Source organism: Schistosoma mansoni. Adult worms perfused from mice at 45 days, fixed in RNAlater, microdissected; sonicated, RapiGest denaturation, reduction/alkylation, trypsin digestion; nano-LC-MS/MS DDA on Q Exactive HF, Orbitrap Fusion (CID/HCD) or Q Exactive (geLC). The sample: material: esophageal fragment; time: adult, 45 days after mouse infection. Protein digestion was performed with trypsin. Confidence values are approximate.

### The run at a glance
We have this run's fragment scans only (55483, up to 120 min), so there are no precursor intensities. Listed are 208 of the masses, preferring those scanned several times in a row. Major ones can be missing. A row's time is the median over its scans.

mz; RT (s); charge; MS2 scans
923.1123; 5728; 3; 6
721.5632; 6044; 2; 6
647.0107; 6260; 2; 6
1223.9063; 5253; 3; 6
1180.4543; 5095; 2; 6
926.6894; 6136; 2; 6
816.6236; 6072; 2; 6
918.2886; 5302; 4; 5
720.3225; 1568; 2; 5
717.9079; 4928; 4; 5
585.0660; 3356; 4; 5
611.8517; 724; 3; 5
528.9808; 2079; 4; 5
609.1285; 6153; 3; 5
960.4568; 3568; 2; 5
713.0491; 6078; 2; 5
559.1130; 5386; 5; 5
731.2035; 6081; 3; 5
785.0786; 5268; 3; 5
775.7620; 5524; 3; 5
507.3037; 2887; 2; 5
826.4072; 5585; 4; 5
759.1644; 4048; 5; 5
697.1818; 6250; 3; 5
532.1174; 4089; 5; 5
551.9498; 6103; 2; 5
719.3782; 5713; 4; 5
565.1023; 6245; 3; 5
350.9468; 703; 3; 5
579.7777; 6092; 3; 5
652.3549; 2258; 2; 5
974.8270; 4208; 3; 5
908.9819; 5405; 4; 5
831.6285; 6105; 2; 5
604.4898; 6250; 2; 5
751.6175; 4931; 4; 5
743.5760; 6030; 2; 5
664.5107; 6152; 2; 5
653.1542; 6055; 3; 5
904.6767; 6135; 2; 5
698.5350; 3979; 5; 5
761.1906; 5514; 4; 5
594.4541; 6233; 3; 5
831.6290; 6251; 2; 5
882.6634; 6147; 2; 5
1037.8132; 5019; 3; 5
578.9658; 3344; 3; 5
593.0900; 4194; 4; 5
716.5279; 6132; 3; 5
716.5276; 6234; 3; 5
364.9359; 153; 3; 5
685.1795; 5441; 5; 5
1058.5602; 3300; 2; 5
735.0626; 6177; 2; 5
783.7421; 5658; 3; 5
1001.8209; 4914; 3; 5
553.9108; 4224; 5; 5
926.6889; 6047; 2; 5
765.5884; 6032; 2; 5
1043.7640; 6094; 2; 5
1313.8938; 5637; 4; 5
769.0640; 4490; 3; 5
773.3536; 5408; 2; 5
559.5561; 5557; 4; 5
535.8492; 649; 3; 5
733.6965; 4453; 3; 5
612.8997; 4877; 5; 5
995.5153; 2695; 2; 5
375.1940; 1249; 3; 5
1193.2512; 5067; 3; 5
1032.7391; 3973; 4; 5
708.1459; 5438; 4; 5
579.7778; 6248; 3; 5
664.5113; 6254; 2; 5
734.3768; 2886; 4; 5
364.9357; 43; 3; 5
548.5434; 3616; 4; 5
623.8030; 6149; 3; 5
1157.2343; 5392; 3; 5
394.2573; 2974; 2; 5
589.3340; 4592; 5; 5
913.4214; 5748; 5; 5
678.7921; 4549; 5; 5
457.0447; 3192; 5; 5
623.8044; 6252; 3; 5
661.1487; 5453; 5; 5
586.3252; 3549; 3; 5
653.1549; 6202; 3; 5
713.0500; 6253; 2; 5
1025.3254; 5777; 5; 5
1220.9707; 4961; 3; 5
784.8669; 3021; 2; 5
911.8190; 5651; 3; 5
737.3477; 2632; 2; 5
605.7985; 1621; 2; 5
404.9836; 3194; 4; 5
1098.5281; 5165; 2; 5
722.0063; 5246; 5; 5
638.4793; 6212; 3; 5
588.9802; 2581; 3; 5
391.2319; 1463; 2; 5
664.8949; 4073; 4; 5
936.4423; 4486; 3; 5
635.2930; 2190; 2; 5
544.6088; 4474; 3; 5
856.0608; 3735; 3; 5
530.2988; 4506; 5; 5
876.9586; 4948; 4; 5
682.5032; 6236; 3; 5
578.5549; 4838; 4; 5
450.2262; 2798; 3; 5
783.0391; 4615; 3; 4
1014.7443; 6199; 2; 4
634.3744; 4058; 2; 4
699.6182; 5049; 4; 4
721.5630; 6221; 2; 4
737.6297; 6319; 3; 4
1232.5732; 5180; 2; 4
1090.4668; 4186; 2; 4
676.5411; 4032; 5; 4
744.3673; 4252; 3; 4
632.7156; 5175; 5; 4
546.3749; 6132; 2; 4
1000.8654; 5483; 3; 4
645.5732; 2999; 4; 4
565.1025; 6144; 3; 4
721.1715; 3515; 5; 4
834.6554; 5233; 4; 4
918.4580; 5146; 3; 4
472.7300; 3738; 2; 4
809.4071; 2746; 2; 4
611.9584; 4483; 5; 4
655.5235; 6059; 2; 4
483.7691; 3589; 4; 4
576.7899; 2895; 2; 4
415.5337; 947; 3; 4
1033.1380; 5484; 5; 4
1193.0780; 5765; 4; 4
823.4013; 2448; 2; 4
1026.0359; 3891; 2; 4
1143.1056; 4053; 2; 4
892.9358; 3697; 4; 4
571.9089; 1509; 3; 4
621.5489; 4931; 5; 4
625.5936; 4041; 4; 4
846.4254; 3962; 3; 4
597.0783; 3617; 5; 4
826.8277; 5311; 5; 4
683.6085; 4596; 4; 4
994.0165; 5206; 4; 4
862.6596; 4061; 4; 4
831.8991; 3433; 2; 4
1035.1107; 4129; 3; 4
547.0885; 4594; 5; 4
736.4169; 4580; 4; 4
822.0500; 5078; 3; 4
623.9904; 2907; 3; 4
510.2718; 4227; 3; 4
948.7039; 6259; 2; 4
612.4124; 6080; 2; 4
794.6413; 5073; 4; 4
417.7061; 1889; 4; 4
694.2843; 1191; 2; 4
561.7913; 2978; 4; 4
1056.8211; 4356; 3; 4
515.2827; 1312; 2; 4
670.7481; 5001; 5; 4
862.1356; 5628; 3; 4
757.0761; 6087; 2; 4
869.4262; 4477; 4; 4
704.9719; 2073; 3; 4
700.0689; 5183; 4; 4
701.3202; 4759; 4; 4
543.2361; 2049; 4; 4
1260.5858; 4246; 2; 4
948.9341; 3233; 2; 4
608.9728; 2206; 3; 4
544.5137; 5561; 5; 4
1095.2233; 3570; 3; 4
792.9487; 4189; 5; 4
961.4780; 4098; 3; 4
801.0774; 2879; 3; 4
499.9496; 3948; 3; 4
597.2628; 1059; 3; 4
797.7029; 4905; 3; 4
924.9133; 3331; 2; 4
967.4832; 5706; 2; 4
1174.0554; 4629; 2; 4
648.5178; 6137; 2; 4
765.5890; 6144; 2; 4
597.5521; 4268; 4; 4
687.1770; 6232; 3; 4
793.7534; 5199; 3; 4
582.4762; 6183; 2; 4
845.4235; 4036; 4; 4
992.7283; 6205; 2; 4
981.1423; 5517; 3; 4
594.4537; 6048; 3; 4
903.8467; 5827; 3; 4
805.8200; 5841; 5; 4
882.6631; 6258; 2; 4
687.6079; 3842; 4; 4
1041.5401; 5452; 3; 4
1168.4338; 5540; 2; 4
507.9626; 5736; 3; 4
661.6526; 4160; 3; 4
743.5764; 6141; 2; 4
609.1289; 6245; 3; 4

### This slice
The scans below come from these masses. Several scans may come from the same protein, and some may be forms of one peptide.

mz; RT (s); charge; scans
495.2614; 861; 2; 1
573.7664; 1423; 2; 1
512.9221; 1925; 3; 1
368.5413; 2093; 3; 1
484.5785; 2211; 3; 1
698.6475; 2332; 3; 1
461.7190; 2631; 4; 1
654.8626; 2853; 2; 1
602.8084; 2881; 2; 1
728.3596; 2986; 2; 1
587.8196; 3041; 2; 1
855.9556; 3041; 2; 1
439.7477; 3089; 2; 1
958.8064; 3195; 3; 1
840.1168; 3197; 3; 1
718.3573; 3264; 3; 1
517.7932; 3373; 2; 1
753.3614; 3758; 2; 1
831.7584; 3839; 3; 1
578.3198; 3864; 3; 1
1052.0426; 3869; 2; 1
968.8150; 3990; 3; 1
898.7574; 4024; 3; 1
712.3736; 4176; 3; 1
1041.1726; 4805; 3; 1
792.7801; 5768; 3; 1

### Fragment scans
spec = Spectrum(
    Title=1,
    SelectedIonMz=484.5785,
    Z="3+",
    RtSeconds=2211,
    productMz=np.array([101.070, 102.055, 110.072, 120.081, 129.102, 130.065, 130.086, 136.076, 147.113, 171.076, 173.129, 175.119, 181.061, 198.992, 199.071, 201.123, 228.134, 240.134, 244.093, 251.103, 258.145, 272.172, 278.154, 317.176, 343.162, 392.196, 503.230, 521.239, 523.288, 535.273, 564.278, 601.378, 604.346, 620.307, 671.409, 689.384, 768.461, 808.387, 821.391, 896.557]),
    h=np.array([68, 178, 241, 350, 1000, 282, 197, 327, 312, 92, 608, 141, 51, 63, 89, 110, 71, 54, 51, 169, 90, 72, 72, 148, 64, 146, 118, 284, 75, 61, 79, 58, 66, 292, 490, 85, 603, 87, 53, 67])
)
Labelled peaks: y1 = 147.11; y2 = 278.15; y3 = 392.20; y4 = 521.24; y5 = 620.31; y7 = 808.39; y1-H2O = 129.10; y1-NH3 = 130.09; y4-H2O = 503.23; internal VEN = 343.16; Imm-E = 102.06
Assignment: LKEWSSTVENMK (confidence 99%)
From: 26S proteasome non-ATPase regulatory subunit 13 (C4QP66)

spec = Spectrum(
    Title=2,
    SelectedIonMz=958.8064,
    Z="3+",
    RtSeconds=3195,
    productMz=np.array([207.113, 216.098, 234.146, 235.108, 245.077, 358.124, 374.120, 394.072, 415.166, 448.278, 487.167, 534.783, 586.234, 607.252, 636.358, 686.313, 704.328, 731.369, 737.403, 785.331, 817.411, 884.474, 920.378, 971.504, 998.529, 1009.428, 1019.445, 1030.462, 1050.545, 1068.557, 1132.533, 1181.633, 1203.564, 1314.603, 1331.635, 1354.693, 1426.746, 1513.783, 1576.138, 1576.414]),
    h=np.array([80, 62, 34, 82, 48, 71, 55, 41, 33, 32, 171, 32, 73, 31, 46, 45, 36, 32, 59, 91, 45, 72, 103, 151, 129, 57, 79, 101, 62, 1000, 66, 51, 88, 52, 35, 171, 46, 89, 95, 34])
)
Labelled peaks: y2 = 234.15; y4 = 448.28; y6 = 636.36; y7 = 737.40; y8 = 884.47; y9 = 971.50; y10 = 1068.56; y10 2+ = 534.78; y11 = 1181.63; y14 = 1426.75; y15 = 1513.78; b2 = 235.11; y10-H2O = 1050.55; a2 = 207.11; internal SQ = 216.10
Assignment: FSSQSTGESIHSISGSTLPSFTTSTISK (confidence 90%)
From: Protein phosphatase methylesterase 1 (A0A3Q0KVG9)

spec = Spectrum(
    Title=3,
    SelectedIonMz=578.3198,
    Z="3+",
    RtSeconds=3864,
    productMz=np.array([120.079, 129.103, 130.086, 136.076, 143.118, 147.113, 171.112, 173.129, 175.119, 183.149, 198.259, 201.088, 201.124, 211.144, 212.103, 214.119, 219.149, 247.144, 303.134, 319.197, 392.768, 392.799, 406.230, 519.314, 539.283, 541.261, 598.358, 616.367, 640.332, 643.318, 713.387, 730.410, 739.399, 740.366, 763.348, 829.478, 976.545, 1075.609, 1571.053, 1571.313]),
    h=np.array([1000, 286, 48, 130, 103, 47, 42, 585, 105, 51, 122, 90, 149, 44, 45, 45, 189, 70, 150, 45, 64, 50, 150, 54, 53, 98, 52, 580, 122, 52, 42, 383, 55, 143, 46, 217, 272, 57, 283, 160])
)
Labelled peaks: y1 = 147.11; y3 = 319.20; y4 = 406.23; y5 = 519.31; y6 = 616.37; y7 = 730.41; y8 = 829.48; y9 = 976.55; y10 = 1075.61; b2 = 201.12; y1-H2O = 129.10; y1-NH3 = 130.09; y6-H2O = 598.36; y7-NH3 = 713.39; b6-H2O = 541.26; b7-H2O = 640.33; b8-H2O = 739.40; a2 = 173.13; internal LG-CO = 143.12; internal LG = 171.11; internal PL-CO = 183.15; internal AE = 201.09; internal PL = 211.14; internal NP = 212.10; internal VN = 214.12; internal VF-CO = 219.15; internal VF = 247.14; Imm-F = 120.08
Assignment: SLGTAEVVFVNPLSATK (confidence 99%)
From: RNA and export factor binding protein, putative (A0A3Q0KBU1)

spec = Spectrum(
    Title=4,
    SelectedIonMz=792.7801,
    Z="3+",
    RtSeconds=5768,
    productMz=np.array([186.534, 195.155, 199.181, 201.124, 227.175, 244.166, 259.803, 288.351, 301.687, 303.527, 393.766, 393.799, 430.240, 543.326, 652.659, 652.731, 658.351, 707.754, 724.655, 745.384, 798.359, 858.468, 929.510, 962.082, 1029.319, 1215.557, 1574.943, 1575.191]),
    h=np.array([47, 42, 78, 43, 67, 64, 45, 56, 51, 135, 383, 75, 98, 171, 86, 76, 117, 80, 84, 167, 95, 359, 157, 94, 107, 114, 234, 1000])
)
Labelled peaks: y4 = 430.24; y5 = 543.33; y6 = 658.35; y7 = 745.38; y8 = 858.47; y9 = 929.51; b2 = 227.18; a2 = 199.18
Assignment: ILLNTTIGMIYLTALSDLPSAR (confidence 90%)
From: 26S proteasome non-ATPase regulatory subunit 13 (C4QP66)

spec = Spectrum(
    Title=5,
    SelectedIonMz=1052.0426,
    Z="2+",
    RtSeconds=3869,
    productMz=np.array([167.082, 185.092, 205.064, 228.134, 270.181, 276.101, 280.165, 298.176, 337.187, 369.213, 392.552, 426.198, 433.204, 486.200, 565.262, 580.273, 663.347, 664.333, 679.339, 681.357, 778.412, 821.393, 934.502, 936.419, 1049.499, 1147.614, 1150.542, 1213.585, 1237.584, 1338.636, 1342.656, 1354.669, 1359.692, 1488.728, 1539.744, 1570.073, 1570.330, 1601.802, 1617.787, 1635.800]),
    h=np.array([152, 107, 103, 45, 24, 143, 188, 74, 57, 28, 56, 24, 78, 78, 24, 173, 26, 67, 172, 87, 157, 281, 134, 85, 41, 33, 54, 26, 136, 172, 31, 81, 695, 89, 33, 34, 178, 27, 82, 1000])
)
Labelled peaks: y8 = 821.39; y9 = 936.42; y10 = 1049.50; y11 = 1150.54; y12 = 1237.58; y13 = 1338.64; y16 = 1635.80; y16-H2O = 1617.79; b4-H2O = 337.19; internal PSI-H2O = 280.17; internal PSI = 298.18
Assignment: AVPSIPSLTSTLDGGVC[Carbamidomethyl]SVSR (confidence 90%)
From: Protein phosphatase methylesterase 1 (A0A3Q0KVG9)

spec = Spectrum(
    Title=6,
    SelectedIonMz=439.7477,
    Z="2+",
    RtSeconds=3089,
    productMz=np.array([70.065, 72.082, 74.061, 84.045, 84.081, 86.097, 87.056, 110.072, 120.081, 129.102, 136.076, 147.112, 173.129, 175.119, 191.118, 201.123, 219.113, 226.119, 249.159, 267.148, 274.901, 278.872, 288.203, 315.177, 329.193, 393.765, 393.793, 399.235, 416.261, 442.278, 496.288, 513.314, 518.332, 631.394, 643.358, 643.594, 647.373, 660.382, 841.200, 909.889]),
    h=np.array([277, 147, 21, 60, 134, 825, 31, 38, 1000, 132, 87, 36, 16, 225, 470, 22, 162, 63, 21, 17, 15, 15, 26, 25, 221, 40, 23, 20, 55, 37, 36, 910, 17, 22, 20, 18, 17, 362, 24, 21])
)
Labelled peaks: y1 = 175.12; y2 = 288.20; y3 = 416.26; y4 = 513.31; y5 = 660.38; b2 = 219.11; y3-NH3 = 399.24; y4-NH3 = 496.29; y5-NH3 = 643.36; a2 = 191.12; internal PQ = 226.12; Imm-P = 70.07; Imm-Q-NH3 = 84.05; Imm-L/I = 86.10; Imm-F = 120.08
Assignment: AFFPQLR (confidence 99%)
From: Solute carrier family 12 member 9 (A0A3Q0KQ34)
Probably co-isolated: LYKIENLLPGR, 3+, precursor 439.26. Ions: y3 = 329.19; y4 = 442.28; b4 = 518.33; b5 = 647.37

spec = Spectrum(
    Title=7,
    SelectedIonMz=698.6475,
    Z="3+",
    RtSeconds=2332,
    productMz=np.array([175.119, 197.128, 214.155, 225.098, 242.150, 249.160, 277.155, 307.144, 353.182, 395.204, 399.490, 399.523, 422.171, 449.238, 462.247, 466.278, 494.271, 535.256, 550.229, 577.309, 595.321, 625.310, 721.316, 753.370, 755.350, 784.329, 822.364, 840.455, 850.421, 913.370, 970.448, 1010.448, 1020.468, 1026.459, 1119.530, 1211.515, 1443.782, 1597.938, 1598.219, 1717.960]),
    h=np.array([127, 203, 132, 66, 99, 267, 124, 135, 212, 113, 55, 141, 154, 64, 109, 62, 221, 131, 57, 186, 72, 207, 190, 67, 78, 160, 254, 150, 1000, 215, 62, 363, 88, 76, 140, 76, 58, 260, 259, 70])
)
Labelled peaks: y1 = 175.12; y3 = 462.25; y4 = 625.31; y5 = 753.37; y6 = 850.42; y7 = 1010.45; y9 = 1211.52; b2 = 225.10; b4 = 395.20; b5 = 494.27; b6 = 595.32; b7 = 755.35; b9 = 970.45; b6-H2O = 577.31; a5 = 466.28
Assignment: HSGLVTC[Carbamidomethyl]QSNC[Carbamidomethyl]PQYTWR (confidence 99%)
From: Protein phosphatase methylesterase 1 (A0A3Q0KVG9)

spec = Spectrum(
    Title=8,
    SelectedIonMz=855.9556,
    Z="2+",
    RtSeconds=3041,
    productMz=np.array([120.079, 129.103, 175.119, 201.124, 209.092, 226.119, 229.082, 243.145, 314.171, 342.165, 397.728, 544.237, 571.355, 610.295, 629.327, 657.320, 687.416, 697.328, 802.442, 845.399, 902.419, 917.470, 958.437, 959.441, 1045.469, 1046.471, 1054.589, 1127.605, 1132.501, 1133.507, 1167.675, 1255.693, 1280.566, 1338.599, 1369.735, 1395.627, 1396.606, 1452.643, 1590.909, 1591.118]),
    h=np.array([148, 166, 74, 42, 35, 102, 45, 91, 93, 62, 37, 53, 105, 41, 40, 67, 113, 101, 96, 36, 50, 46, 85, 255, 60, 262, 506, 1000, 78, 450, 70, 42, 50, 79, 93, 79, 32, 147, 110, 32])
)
Labelled peaks: y1 = 175.12; y6 = 687.42; y7 = 802.44; y8 = 917.47; y10 = 1127.61; y11 = 1255.69; y12 = 1369.74; b2 = 229.08; b3 = 342.17; b7 2+ = 397.73; b11-H2O 2+ = 610.30; a3 = 314.17
Assignment: [Acetyl]-ADINKPLDDNVVISR (confidence 99%)
From: Solute carrier family 12 member 9 (A0A3Q0KQ34)

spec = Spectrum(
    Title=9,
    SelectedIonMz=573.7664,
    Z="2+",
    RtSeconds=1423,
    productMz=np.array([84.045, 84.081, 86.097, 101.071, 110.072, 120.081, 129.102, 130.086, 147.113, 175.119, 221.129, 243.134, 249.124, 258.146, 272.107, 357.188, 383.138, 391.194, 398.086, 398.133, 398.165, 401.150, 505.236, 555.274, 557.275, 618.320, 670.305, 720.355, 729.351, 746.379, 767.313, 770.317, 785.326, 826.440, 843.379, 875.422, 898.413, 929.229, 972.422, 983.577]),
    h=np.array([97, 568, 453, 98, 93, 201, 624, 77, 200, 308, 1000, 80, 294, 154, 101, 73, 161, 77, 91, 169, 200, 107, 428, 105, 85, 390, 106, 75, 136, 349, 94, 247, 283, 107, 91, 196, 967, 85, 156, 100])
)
Labelled peaks: y1 = 175.12; y3 = 391.19; y4 = 505.24; y5 = 618.32; y6 = 746.38; y7 = 875.42; b2 = 272.11; b3 = 401.15; b8 = 972.42; y6-NH3 = 729.35; b3-H2O = 383.14; Imm-E-H2O = 84.05; Imm-K-NH3 = 84.08; Imm-L/I = 86.10; Imm-Q = 101.07
Assignment: C[Pyro-carbamidomethyl]KEQLNSER (confidence 75%)
From: Protein phosphatase methylesterase 1 (A0A3Q0KVG9), if the peptide is right

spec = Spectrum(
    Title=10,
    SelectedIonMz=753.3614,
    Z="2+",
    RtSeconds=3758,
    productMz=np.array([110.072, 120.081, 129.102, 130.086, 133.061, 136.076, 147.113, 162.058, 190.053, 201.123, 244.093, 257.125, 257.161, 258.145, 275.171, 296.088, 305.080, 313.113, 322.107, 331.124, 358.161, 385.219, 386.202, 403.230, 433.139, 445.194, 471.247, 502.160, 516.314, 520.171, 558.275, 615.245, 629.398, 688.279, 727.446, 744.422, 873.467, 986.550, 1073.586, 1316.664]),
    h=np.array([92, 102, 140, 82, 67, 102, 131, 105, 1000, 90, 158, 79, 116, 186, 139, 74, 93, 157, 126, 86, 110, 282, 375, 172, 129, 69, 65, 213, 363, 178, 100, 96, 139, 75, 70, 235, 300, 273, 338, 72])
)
Labelled peaks: y1 = 147.11; y2 = 275.17; y3 = 403.23; y4 = 516.31; y5 = 629.40; y6 = 744.42; y7 = 873.47; y8 = 986.55; y9 = 1073.59; y11 = 1316.66; b1 = 190.05; b2 = 305.08; b3 = 433.14; b4 = 520.17; y1-H2O = 129.10; y1-NH3 = 130.09; y2-H2O = 257.16; y2-NH3 = 258.15; y3-H2O = 385.22; y3-NH3 = 386.20; b4-H2O = 502.16; b5-H2O = 615.25; a1 = 162.06; internal SL = 201.12; internal DQ = 244.09; internal QQ = 257.13; internal DQS-H2O = 313.11; internal DQS = 331.12; internal LED = 358.16; internal SLED = 445.19; internal LEDI = 471.25
Assignment: [Acetyl]-M[Oxidation]DQSLEDIIQQK (confidence 99%)
From: RNA and export factor binding protein, putative (A0A3Q0KBU1)

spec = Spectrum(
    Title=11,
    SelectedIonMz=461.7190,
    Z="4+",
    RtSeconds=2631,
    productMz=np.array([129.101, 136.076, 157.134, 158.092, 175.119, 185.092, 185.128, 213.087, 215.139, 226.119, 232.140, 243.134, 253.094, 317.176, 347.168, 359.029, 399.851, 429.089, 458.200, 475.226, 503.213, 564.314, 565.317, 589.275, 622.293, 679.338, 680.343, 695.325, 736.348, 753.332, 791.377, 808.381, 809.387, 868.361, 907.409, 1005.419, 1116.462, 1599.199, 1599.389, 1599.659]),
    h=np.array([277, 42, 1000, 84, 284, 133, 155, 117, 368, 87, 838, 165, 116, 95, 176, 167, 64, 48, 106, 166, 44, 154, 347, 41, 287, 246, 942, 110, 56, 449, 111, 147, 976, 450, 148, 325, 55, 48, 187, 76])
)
Labelled peaks: y1 = 175.12; y2 = 232.14; y3 = 347.17; y4 = 475.23; y5 = 622.29; y6 = 753.33; y7 = 868.36; y8 = 1005.42; y8 2+ = 503.21; b2 = 185.13; y1-NH3 = 158.09; y4-NH3 = 458.20; a2 = 157.13; internal PD-CO = 185.09; internal PD = 213.09; internal HD = 253.09
Assignment: ALPDKWQHDMFQDGR (confidence 99%)
From: RNA and export factor binding protein, putative (A0A3Q0KBU1)

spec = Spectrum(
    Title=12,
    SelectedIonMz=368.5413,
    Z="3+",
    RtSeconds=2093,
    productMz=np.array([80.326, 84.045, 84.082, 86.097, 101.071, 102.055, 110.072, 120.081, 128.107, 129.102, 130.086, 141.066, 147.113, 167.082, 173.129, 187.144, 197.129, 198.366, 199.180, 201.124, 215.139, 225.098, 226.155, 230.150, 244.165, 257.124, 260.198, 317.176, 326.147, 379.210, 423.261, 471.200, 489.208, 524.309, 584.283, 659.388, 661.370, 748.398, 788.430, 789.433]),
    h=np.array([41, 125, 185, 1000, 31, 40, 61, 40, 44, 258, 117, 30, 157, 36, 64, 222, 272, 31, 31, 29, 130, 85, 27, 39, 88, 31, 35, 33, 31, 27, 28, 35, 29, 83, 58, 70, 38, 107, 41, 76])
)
Labelled peaks: y1 = 147.11; y2 = 260.20; y3 = 423.26; y4 = 524.31; y5 = 661.37; y6 = 748.40; y1-H2O = 129.10; y1-NH3 = 130.09; a1 = 102.06; a2 = 215.14; internal LS-CO = 173.13; internal LS = 201.12; internal SH = 225.10; internal SHT = 326.15; internal SHTY = 489.21; Imm-E-H2O = 84.05; Imm-K-NH3 = 84.08; Imm-L/I = 86.10; Imm-H = 110.07
Assignment: ELLSHTYIK (confidence 99%)
From: non-specific serine/threonine protein kinase (G4LW63)

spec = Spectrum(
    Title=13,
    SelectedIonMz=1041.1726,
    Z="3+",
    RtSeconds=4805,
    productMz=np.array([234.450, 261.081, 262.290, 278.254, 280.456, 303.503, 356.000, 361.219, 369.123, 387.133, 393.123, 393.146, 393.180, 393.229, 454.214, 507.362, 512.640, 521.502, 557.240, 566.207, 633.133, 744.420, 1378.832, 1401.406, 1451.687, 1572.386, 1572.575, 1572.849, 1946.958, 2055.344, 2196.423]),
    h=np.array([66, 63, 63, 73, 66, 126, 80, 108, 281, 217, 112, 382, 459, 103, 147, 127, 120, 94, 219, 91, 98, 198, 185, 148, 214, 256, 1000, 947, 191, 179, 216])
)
Labelled peaks: no ion series assigned
Assignment: unidentified

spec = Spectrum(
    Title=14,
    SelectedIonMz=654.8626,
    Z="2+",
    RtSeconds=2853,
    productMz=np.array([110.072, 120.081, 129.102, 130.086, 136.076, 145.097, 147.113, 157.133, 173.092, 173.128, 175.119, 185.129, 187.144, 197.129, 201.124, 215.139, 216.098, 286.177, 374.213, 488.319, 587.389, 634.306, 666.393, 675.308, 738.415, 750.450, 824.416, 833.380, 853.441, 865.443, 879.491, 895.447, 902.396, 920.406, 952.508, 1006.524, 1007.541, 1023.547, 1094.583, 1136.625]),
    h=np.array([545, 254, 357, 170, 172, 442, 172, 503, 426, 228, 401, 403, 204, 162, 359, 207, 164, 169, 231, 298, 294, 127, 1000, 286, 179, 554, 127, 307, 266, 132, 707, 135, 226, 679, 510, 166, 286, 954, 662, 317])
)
Labelled peaks: y1 = 175.12; y4 = 488.32; y5 = 587.39; y6 = 750.45; y7 = 879.49; y9 = 1094.58; b2 = 215.14; b2-H2O = 197.13; a2 = 187.14; Imm-Y = 136.08
Assignment: LTSQEYVSIIR (confidence 99%)
From: Solute carrier family 12 member 9 (A0A3Q0KQ34)
Probably co-isolated: ALVDDTQSLVSGTGEDQAR, 3+, precursor 654.65. Ions: b2 = 185.13; y3 = 374.21; y6 = 675.31; y8 = 833.38; y9 = 920.41

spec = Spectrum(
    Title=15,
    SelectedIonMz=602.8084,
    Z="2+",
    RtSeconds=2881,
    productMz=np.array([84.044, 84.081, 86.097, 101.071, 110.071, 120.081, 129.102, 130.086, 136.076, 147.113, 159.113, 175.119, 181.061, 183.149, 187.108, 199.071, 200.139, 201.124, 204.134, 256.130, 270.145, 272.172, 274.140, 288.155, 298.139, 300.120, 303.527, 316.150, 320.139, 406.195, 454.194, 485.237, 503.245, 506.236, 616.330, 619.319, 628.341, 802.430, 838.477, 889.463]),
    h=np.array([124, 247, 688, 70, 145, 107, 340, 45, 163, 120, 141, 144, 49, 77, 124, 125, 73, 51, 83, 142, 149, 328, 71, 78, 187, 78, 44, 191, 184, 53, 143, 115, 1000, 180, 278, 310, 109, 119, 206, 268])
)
Labelled peaks: y1 = 147.11; y2 = 204.13; y4 = 406.20; y5 = 503.25; y6 = 616.33; y8 = 802.43; y9 = 889.46; b3 = 316.15; y1-H2O = 129.10; y1-NH3 = 130.09; y2-NH3 = 187.11; y5-H2O = 485.24; b2-H2O = 199.07; b3-H2O = 298.14; a3 = 288.16; internal SVS-H2O = 256.13; internal SVS = 274.14; internal PSD = 300.12; Imm-K-NH3 = 84.08; Imm-L/I = 86.10
Assignment: [Acetyl]-SSVSSVLPSDGK (confidence 99%)
From: Protein phosphatase methylesterase 1 (A0A3Q0KVG9)

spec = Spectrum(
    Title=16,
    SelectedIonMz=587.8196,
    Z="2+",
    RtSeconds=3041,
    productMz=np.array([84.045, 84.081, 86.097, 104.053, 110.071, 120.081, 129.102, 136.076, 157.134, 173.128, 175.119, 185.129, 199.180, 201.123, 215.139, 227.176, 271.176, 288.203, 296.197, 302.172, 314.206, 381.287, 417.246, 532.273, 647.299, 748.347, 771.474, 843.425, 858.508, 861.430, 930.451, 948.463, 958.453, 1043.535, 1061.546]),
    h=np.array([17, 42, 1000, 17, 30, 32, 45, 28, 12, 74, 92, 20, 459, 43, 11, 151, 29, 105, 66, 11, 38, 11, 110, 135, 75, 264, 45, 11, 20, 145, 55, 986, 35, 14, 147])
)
Labelled peaks: y1 = 175.12; y2 = 288.20; y3 = 417.25; y4 = 532.27; y5 = 647.30; y6 = 748.35; y7 = 861.43; y8 = 948.46; y9 = 1061.55; b2 = 227.18; b3 = 314.21; y2-NH3 = 271.18; y7-H2O = 843.43; y8-H2O = 930.45; y9-H2O = 1043.54; b3-H2O = 296.20; a2 = 199.18; internal LS-CO = 173.13; internal LS = 201.12; internal LT = 215.14; internal SLT = 302.17; Imm-E-H2O = 84.05; Imm-L/I = 86.10
Assignment: ILSLTDDELR (confidence 99%)
From: LEM domain-containing protein (A0A5K4EZP8)

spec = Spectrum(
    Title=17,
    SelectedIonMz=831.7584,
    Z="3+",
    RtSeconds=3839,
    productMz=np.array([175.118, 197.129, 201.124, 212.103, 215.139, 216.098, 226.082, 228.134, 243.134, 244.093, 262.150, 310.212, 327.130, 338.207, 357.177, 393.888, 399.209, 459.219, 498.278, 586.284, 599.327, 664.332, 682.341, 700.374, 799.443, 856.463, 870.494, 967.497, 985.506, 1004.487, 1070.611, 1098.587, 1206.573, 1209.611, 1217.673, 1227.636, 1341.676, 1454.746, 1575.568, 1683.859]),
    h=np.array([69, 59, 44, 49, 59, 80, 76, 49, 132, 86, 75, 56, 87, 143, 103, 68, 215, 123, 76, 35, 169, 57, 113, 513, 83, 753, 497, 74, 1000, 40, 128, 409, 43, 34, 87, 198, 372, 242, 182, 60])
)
Labelled peaks: y1 = 175.12; y2 = 262.15; y3 = 399.21; y4 = 498.28; y5 = 599.33; y6 = 700.37; y7 = 799.44; y8 = 856.46; y9 = 985.51; y10 = 1098.59; y11 = 1227.64; y12 = 1341.68; y15 = 1683.86; b3 = 338.21; b6 = 682.34; y9-H2O = 967.50; y11-H2O = 1209.61; b6-H2O = 664.33; a2 = 197.13; a3 = 310.21; internal VT = 201.12; internal IE-CO = 215.14; internal NT = 216.10; internal EN-H2O = 226.08; internal LN = 228.13; internal IE = 243.13; internal EN = 244.09; internal IEN = 357.18; internal TQTQ = 459.22
Assignment: [Gln->pyro-Glu]-QIIENTQTQLNEIEGVTTVHSR (confidence 99%)
From: 26S proteasome non-ATPase regulatory subunit 13 (C4QP66)

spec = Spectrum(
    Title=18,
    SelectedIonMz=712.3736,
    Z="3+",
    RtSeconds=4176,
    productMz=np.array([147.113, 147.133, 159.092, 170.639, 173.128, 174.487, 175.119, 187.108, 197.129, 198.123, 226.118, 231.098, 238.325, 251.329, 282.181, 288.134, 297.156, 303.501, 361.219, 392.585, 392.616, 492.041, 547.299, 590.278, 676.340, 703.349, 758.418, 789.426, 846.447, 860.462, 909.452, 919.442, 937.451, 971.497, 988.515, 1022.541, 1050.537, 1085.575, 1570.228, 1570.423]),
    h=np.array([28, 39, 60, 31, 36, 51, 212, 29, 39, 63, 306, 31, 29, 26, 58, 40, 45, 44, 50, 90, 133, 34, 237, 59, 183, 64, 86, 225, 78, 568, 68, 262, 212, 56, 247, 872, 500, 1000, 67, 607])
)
Labelled peaks: y1 = 175.12; y3 = 361.22; y4 = 547.30; y5 = 676.34; y6 = 789.43; y7 = 860.46; y8 = 988.52; y9 = 1085.58; b6 = 703.35; b8 = 937.45; b9 = 1050.54; y8-NH3 = 971.50; b8-H2O = 919.44; a8 = 909.45; a9 = 1022.54; internal SV = 187.11; internal PQ-CO = 198.12; internal PQ = 226.12; internal PQA = 297.16; Imm-W = 159.09
Assignment: SRPQSFFSLPQAIEWSVR (confidence 99%)
From: Protein phosphatase methylesterase 1 (A0A3Q0KVG9)

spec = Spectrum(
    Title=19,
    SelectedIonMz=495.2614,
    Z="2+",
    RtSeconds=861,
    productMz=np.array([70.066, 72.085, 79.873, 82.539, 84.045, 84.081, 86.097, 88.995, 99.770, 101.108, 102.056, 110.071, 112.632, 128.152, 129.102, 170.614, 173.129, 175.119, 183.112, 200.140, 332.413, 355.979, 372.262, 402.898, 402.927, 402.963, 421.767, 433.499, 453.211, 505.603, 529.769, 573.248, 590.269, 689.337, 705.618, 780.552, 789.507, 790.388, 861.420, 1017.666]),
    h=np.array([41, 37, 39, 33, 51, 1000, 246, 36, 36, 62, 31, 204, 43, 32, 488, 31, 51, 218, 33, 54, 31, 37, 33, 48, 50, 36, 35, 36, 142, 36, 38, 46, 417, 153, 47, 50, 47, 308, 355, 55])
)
Labelled peaks: y1 = 175.12; y3 = 453.21; y4 = 590.27; y5 = 689.34; y6 = 790.39; y7 = 861.42; b2 = 200.14; y4-NH3 = 573.25; b2-NH3 = 183.11; a1 = 101.11; Imm-K-NH3 = 84.08; Imm-H = 110.07
Assignment: KATVHYDR (confidence 99%)
From: RNA and export factor binding protein, putative (A0A3Q0KBU1)

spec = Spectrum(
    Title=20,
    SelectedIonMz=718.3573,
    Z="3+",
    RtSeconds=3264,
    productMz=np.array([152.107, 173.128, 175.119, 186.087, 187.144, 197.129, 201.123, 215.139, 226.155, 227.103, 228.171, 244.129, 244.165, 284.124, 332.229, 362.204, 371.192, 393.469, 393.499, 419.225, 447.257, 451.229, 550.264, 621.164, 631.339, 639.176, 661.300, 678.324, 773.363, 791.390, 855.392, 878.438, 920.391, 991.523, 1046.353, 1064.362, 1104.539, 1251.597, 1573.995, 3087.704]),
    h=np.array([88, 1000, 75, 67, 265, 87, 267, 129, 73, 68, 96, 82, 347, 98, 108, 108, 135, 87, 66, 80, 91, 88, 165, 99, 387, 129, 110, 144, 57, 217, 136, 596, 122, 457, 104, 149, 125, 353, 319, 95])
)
Labelled peaks: y3 = 332.23; y4 = 447.26; y6 = 631.34; y10 = 1104.54; y11 = 1251.60; b2 = 201.12; y7-H2O = 773.36; a2 = 173.13
Assignment: SIGQGATSTVFEALC[Carbamidomethyl]PSN[Deamidated]GKK (confidence 90%)
From: non-specific serine/threonine protein kinase (G4LW63)

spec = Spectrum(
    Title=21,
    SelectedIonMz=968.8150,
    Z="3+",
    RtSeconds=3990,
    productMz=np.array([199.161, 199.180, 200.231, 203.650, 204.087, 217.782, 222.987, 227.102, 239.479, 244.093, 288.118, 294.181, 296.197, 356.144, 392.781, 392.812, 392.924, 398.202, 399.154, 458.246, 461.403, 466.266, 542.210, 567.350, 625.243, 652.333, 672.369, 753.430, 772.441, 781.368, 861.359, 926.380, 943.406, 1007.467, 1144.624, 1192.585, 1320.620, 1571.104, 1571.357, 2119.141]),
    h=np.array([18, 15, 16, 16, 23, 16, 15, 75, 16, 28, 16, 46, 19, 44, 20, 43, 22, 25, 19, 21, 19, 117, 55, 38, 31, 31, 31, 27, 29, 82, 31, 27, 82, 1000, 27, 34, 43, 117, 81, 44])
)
Labelled peaks: y2 = 294.18; y4 = 466.27; y6 = 652.33; y7 = 781.37; y9 = 1007.47; y12 = 1320.62; b3-H2O = 296.20; b6-H2O = 567.35; b7-H2O = 753.43; internal PE = 227.10; internal NE = 244.09; internal ADT = 288.12; internal PEE = 356.14; internal PTQA = 398.20; internal PEEAD = 542.21
Assignment: VLTTGLWPTQATNSNEALPEEADTAFK (confidence 60%)
From: Putative cullin (G4VPI9), if the peptide is right

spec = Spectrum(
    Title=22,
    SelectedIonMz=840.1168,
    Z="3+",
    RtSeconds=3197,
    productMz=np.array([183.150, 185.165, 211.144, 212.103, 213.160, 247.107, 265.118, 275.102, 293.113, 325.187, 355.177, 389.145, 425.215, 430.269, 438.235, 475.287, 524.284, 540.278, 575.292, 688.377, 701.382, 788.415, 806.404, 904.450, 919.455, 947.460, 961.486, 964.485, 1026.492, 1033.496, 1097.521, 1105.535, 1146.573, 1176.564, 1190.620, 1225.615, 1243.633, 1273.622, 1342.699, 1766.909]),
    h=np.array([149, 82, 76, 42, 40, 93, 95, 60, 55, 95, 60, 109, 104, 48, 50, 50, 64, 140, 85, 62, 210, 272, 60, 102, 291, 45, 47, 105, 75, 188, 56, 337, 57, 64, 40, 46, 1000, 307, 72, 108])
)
Labelled peaks: y4 = 438.24; y5 = 575.29; y6 = 688.38; y8 = 904.45; y9 = 1033.50; y10 = 1146.57; y11 = 1243.63; y12 = 1342.70; y17 = 1766.91; b2 = 213.16; y11-H2O = 1225.62; a2 = 185.17; internal PLN = 325.19; internal PAAGQ = 425.22; internal PAAGQV = 524.28; internal PLNSQ = 540.28
Assignment: VLPLNSQPAAGQVPIESELHGYAK (confidence 90%)
From: non-specific serine/threonine protein kinase (G4LW63)
Probably co-isolated: EYNPAWMSPESLQK, 2+, precursor 840.39. Ions: b2 = 293.11; y4 = 475.29; y6 = 701.38; y7 = 788.42; y8 = 919.46; y9 = 1105.54; y10 = 1176.56; y11 = 1273.62

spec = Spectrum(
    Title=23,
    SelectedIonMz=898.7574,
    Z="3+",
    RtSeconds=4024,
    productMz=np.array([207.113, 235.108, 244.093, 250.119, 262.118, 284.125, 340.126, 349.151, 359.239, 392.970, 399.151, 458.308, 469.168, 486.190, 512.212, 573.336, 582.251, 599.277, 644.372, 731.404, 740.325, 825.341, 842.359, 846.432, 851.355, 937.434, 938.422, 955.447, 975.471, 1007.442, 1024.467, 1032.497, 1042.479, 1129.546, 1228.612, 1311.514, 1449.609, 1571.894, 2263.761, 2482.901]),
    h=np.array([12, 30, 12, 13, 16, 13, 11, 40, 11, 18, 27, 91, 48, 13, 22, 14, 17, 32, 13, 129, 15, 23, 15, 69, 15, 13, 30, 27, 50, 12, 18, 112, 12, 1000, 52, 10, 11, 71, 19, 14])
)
Labelled peaks: y3 = 359.24; y4 = 458.31; y5 = 573.34; y6 = 644.37; y7 = 731.40; y8 = 846.43; y9 = 975.47; y10 = 1032.50; y11 = 1129.55; y12 = 1228.61; b4 = 486.19; b5 = 599.28; b7 = 842.36; b8 = 955.45; b9 = 1042.48; b3-NH3 = 340.13; b4-NH3 = 469.17; b5-NH3 = 582.25; b7-NH3 = 825.34; b8-H2O = 937.43; b8-NH3 = 938.42; b9-H2O = 1024.47; internal SF-CO = 207.11; internal SF = 235.11; internal NE = 244.09; internal FN = 262.12; internal PGE = 284.13; internal SFN = 349.15; internal PGED = 399.15; internal SFNY = 512.21
Assignment: QNNELQDISFNYVPGEDSADVLAR (confidence 99%)
From: non-specific serine/threonine protein kinase (G4LW63)

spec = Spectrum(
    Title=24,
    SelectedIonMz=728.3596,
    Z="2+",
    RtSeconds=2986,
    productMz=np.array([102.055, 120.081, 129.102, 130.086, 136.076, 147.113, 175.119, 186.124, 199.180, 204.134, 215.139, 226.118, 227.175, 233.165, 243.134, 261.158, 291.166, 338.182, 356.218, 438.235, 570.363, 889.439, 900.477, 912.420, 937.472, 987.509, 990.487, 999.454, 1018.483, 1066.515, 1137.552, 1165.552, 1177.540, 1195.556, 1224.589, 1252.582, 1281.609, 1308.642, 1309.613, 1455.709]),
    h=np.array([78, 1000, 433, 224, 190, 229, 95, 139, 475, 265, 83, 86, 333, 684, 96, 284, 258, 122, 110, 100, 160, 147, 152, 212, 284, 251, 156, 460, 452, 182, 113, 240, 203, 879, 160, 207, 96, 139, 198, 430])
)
Labelled peaks: y1 = 147.11; y2 = 204.13; y3 = 291.17; y4 = 438.24; y8 = 937.47; y9 = 1066.52; y10 = 1195.56; y11 = 1308.64; b2 = 261.16; b7 = 889.44; b8 = 1018.48; b9 = 1165.55; b10 = 1252.58; b11 = 1309.61; y1-H2O = 129.10; y1-NH3 = 130.09; y2-H2O = 186.12; y10-H2O = 1177.54; a2 = 233.17; a8 = 990.49; a9 = 1137.55; a10 = 1224.59; a11 = 1281.61; parent = 1455.71; internal LE-CO = 215.14; internal LE = 243.13; Imm-E = 102.06; Imm-F = 120.08
Assignment: FLEEVRDEFSGK (confidence 99%)
From: 26S proteasome non-ATPase regulatory subunit 13 (C4QP66)

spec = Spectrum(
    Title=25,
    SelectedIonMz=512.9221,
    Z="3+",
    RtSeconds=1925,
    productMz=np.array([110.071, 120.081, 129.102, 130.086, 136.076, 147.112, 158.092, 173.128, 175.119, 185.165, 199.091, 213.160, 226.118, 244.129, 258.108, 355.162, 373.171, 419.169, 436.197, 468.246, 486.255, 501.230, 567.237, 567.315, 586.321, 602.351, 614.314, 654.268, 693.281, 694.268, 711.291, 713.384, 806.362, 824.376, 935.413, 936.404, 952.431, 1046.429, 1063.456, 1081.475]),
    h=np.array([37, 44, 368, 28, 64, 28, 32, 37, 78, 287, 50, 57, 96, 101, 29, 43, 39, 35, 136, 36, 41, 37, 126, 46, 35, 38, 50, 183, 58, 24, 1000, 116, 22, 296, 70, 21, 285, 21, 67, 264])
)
Labelled peaks: y1 = 175.12; y3 = 436.20; y4 = 567.24; y5 = 654.27; y6 = 711.29; y7 = 824.38; y8 = 952.43; y9 = 1081.48; b2 = 213.16; b6 = 713.38; y1-NH3 = 158.09; y3-NH3 = 419.17; y6-H2O = 693.28; y6-NH3 = 694.27; y7-H2O = 806.36; y8-NH3 = 935.41; y9-H2O = 1063.46; b5-H2O = 567.32; a2 = 185.17; internal DK = 244.13; internal EQ = 258.11; internal DKE-H2O = 355.16; internal DKE = 373.17; internal LDKE = 486.26; internal DKEQ = 501.23
Assignment: VLDKEQIGSMC[Carbamidomethyl]TR (confidence 99%)
From: 26S proteasome non-ATPase regulatory subunit 13 (C4QP66)

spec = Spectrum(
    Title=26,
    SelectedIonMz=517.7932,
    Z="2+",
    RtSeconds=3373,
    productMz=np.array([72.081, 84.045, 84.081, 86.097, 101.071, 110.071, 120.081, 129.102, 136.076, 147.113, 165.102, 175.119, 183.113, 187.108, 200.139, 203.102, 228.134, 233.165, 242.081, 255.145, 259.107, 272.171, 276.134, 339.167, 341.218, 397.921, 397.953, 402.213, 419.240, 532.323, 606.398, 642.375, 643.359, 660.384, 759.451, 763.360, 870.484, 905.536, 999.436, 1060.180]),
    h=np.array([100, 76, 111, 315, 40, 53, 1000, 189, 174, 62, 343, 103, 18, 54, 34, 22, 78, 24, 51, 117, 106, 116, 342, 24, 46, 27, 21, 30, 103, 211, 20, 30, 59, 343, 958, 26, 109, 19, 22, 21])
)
Labelled peaks: y1 = 175.12; y2 = 272.17; y3 = 419.24; y4 = 532.32; y5 = 660.38; y6 = 759.45; b2 = 276.13; y2-NH3 = 255.15; y3-NH3 = 402.21; y5-NH3 = 643.36; y7-NH3 = 870.48; b2-NH3 = 259.11; internal QV-CO = 200.14; internal QV = 228.13; internal VQL = 341.22; Imm-V = 72.08; Imm-Q-NH3 = 84.05; Imm-L/I = 86.10; Imm-Q = 101.07; Imm-F = 120.08
Assignment: FQVQLFPR (confidence 99%)
From: Protein phosphatase methylesterase 1 (A0A3Q0KVG9)

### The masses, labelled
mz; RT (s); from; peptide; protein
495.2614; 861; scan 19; KATVHYDR; RNA and export factor binding protein, putative (A0A3Q0KBU1)
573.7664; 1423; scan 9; C[Pyro-carbamidomethyl]KEQLNSER (uncertain); Protein phosphatase methylesterase 1 (A0A3Q0KVG9), if the peptide is right
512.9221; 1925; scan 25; VLDKEQIGSMC[Carbamidomethyl]TR; 26S proteasome non-ATPase regulatory subunit 13 (C4QP66)
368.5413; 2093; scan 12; ELLSHTYIK; non-specific serine/threonine protein kinase (G4LW63)
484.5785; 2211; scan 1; LKEWSSTVENMK; 26S proteasome non-ATPase regulatory subunit 13 (C4QP66)
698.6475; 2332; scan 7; HSGLVTC[Carbamidomethyl]QSNC[Carbamidomethyl]PQYTWR; Protein phosphatase methylesterase 1 (A0A3Q0KVG9)
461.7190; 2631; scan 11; ALPDKWQHDMFQDGR; RNA and export factor binding protein, putative (A0A3Q0KBU1)
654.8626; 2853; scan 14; LTSQEYVSIIR; Solute carrier family 12 member 9 (A0A3Q0KQ34)
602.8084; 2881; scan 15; [Acetyl]-SSVSSVLPSDGK; Protein phosphatase methylesterase 1 (A0A3Q0KVG9)
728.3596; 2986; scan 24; FLEEVRDEFSGK; 26S proteasome non-ATPase regulatory subunit 13 (C4QP66)
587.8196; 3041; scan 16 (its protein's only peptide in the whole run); ILSLTDDELR; LEM domain-containing protein (A0A5K4EZP8) (rests on one peptide)
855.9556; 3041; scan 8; [Acetyl]-ADINKPLDDNVVISR; Solute carrier family 12 member 9 (A0A3Q0KQ34)
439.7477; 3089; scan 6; AFFPQLR; Solute carrier family 12 member 9 (A0A3Q0KQ34)
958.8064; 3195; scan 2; FSSQSTGESIHSISGSTLPSFTTSTISK; Protein phosphatase methylesterase 1 (A0A3Q0KVG9)
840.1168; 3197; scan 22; VLPLNSQPAAGQVPIESELHGYAK; non-specific serine/threonine protein kinase (G4LW63)
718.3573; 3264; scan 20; SIGQGATSTVFEALC[Carbamidomethyl]PSN[Deamidated]GKK; non-specific serine/threonine protein kinase (G4LW63)
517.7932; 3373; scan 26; FQVQLFPR; Protein phosphatase methylesterase 1 (A0A3Q0KVG9)
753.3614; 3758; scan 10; [Acetyl]-M[Oxidation]DQSLEDIIQQK; RNA and export factor binding protein, putative (A0A3Q0KBU1)
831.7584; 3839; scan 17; [Gln->pyro-Glu]-QIIENTQTQLNEIEGVTTVHSR; 26S proteasome non-ATPase regulatory subunit 13 (C4QP66)
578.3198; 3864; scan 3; SLGTAEVVFVNPLSATK; RNA and export factor binding protein, putative (A0A3Q0KBU1)
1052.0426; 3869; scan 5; AVPSIPSLTSTLDGGVC[Carbamidomethyl]SVSR; Protein phosphatase methylesterase 1 (A0A3Q0KVG9)
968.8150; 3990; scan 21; VLTTGLWPTQATNSNEALPEEADTAFK (uncertain); Putative cullin (G4VPI9), if the peptide is right
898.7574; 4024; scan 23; QNNELQDISFNYVPGEDSADVLAR; non-specific serine/threonine protein kinase (G4LW63)
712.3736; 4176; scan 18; SRPQSFFSLPQAIEWSVR; Protein phosphatase methylesterase 1 (A0A3Q0KVG9)
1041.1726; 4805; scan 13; no label; -
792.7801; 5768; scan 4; ILLNTTIGMIYLTALSDLPSAR; 26S proteasome non-ATPase regulatory subunit 13 (C4QP66)

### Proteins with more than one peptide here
- Scans 1, 4, 17, 24 and 25: 5 peptides of 26S proteasome non-ATPase regulatory subunit 13 (C4QP66). These scans cover residues 106-117, 123-166 and 352-376 of its 388 residues.
- Scans 2, 5, 7, 15, 18 and 26: 6 peptides of Protein phosphatase methylesterase 1 (A0A3Q0KVG9). These scans cover residues 2-13, 182-199, 240-260, 319-363 and 414-421 of its 454 residues. Scan 9 may belong here too.
- Scans 3, 10, 11 and 19: 4 peptides of RNA and export factor binding protein, putative (A0A3Q0KBU1). These scans cover residues 1-12, 50-64, 105-112 and 116-132 of its 213 residues.
- Scans 6, 8 and 14: 3 peptides of Solute carrier family 12 member 9 (A0A3Q0KQ34). These scans cover residues 2-16, 708-718 and 864-870 of its 998 residues.
- Scans 12, 20, 22 and 23: 4 peptides of non-specific serine/threonine protein kinase (G4LW63). These scans cover residues 31-51, 298-306, 540-563 and 596-619 of its 632 residues.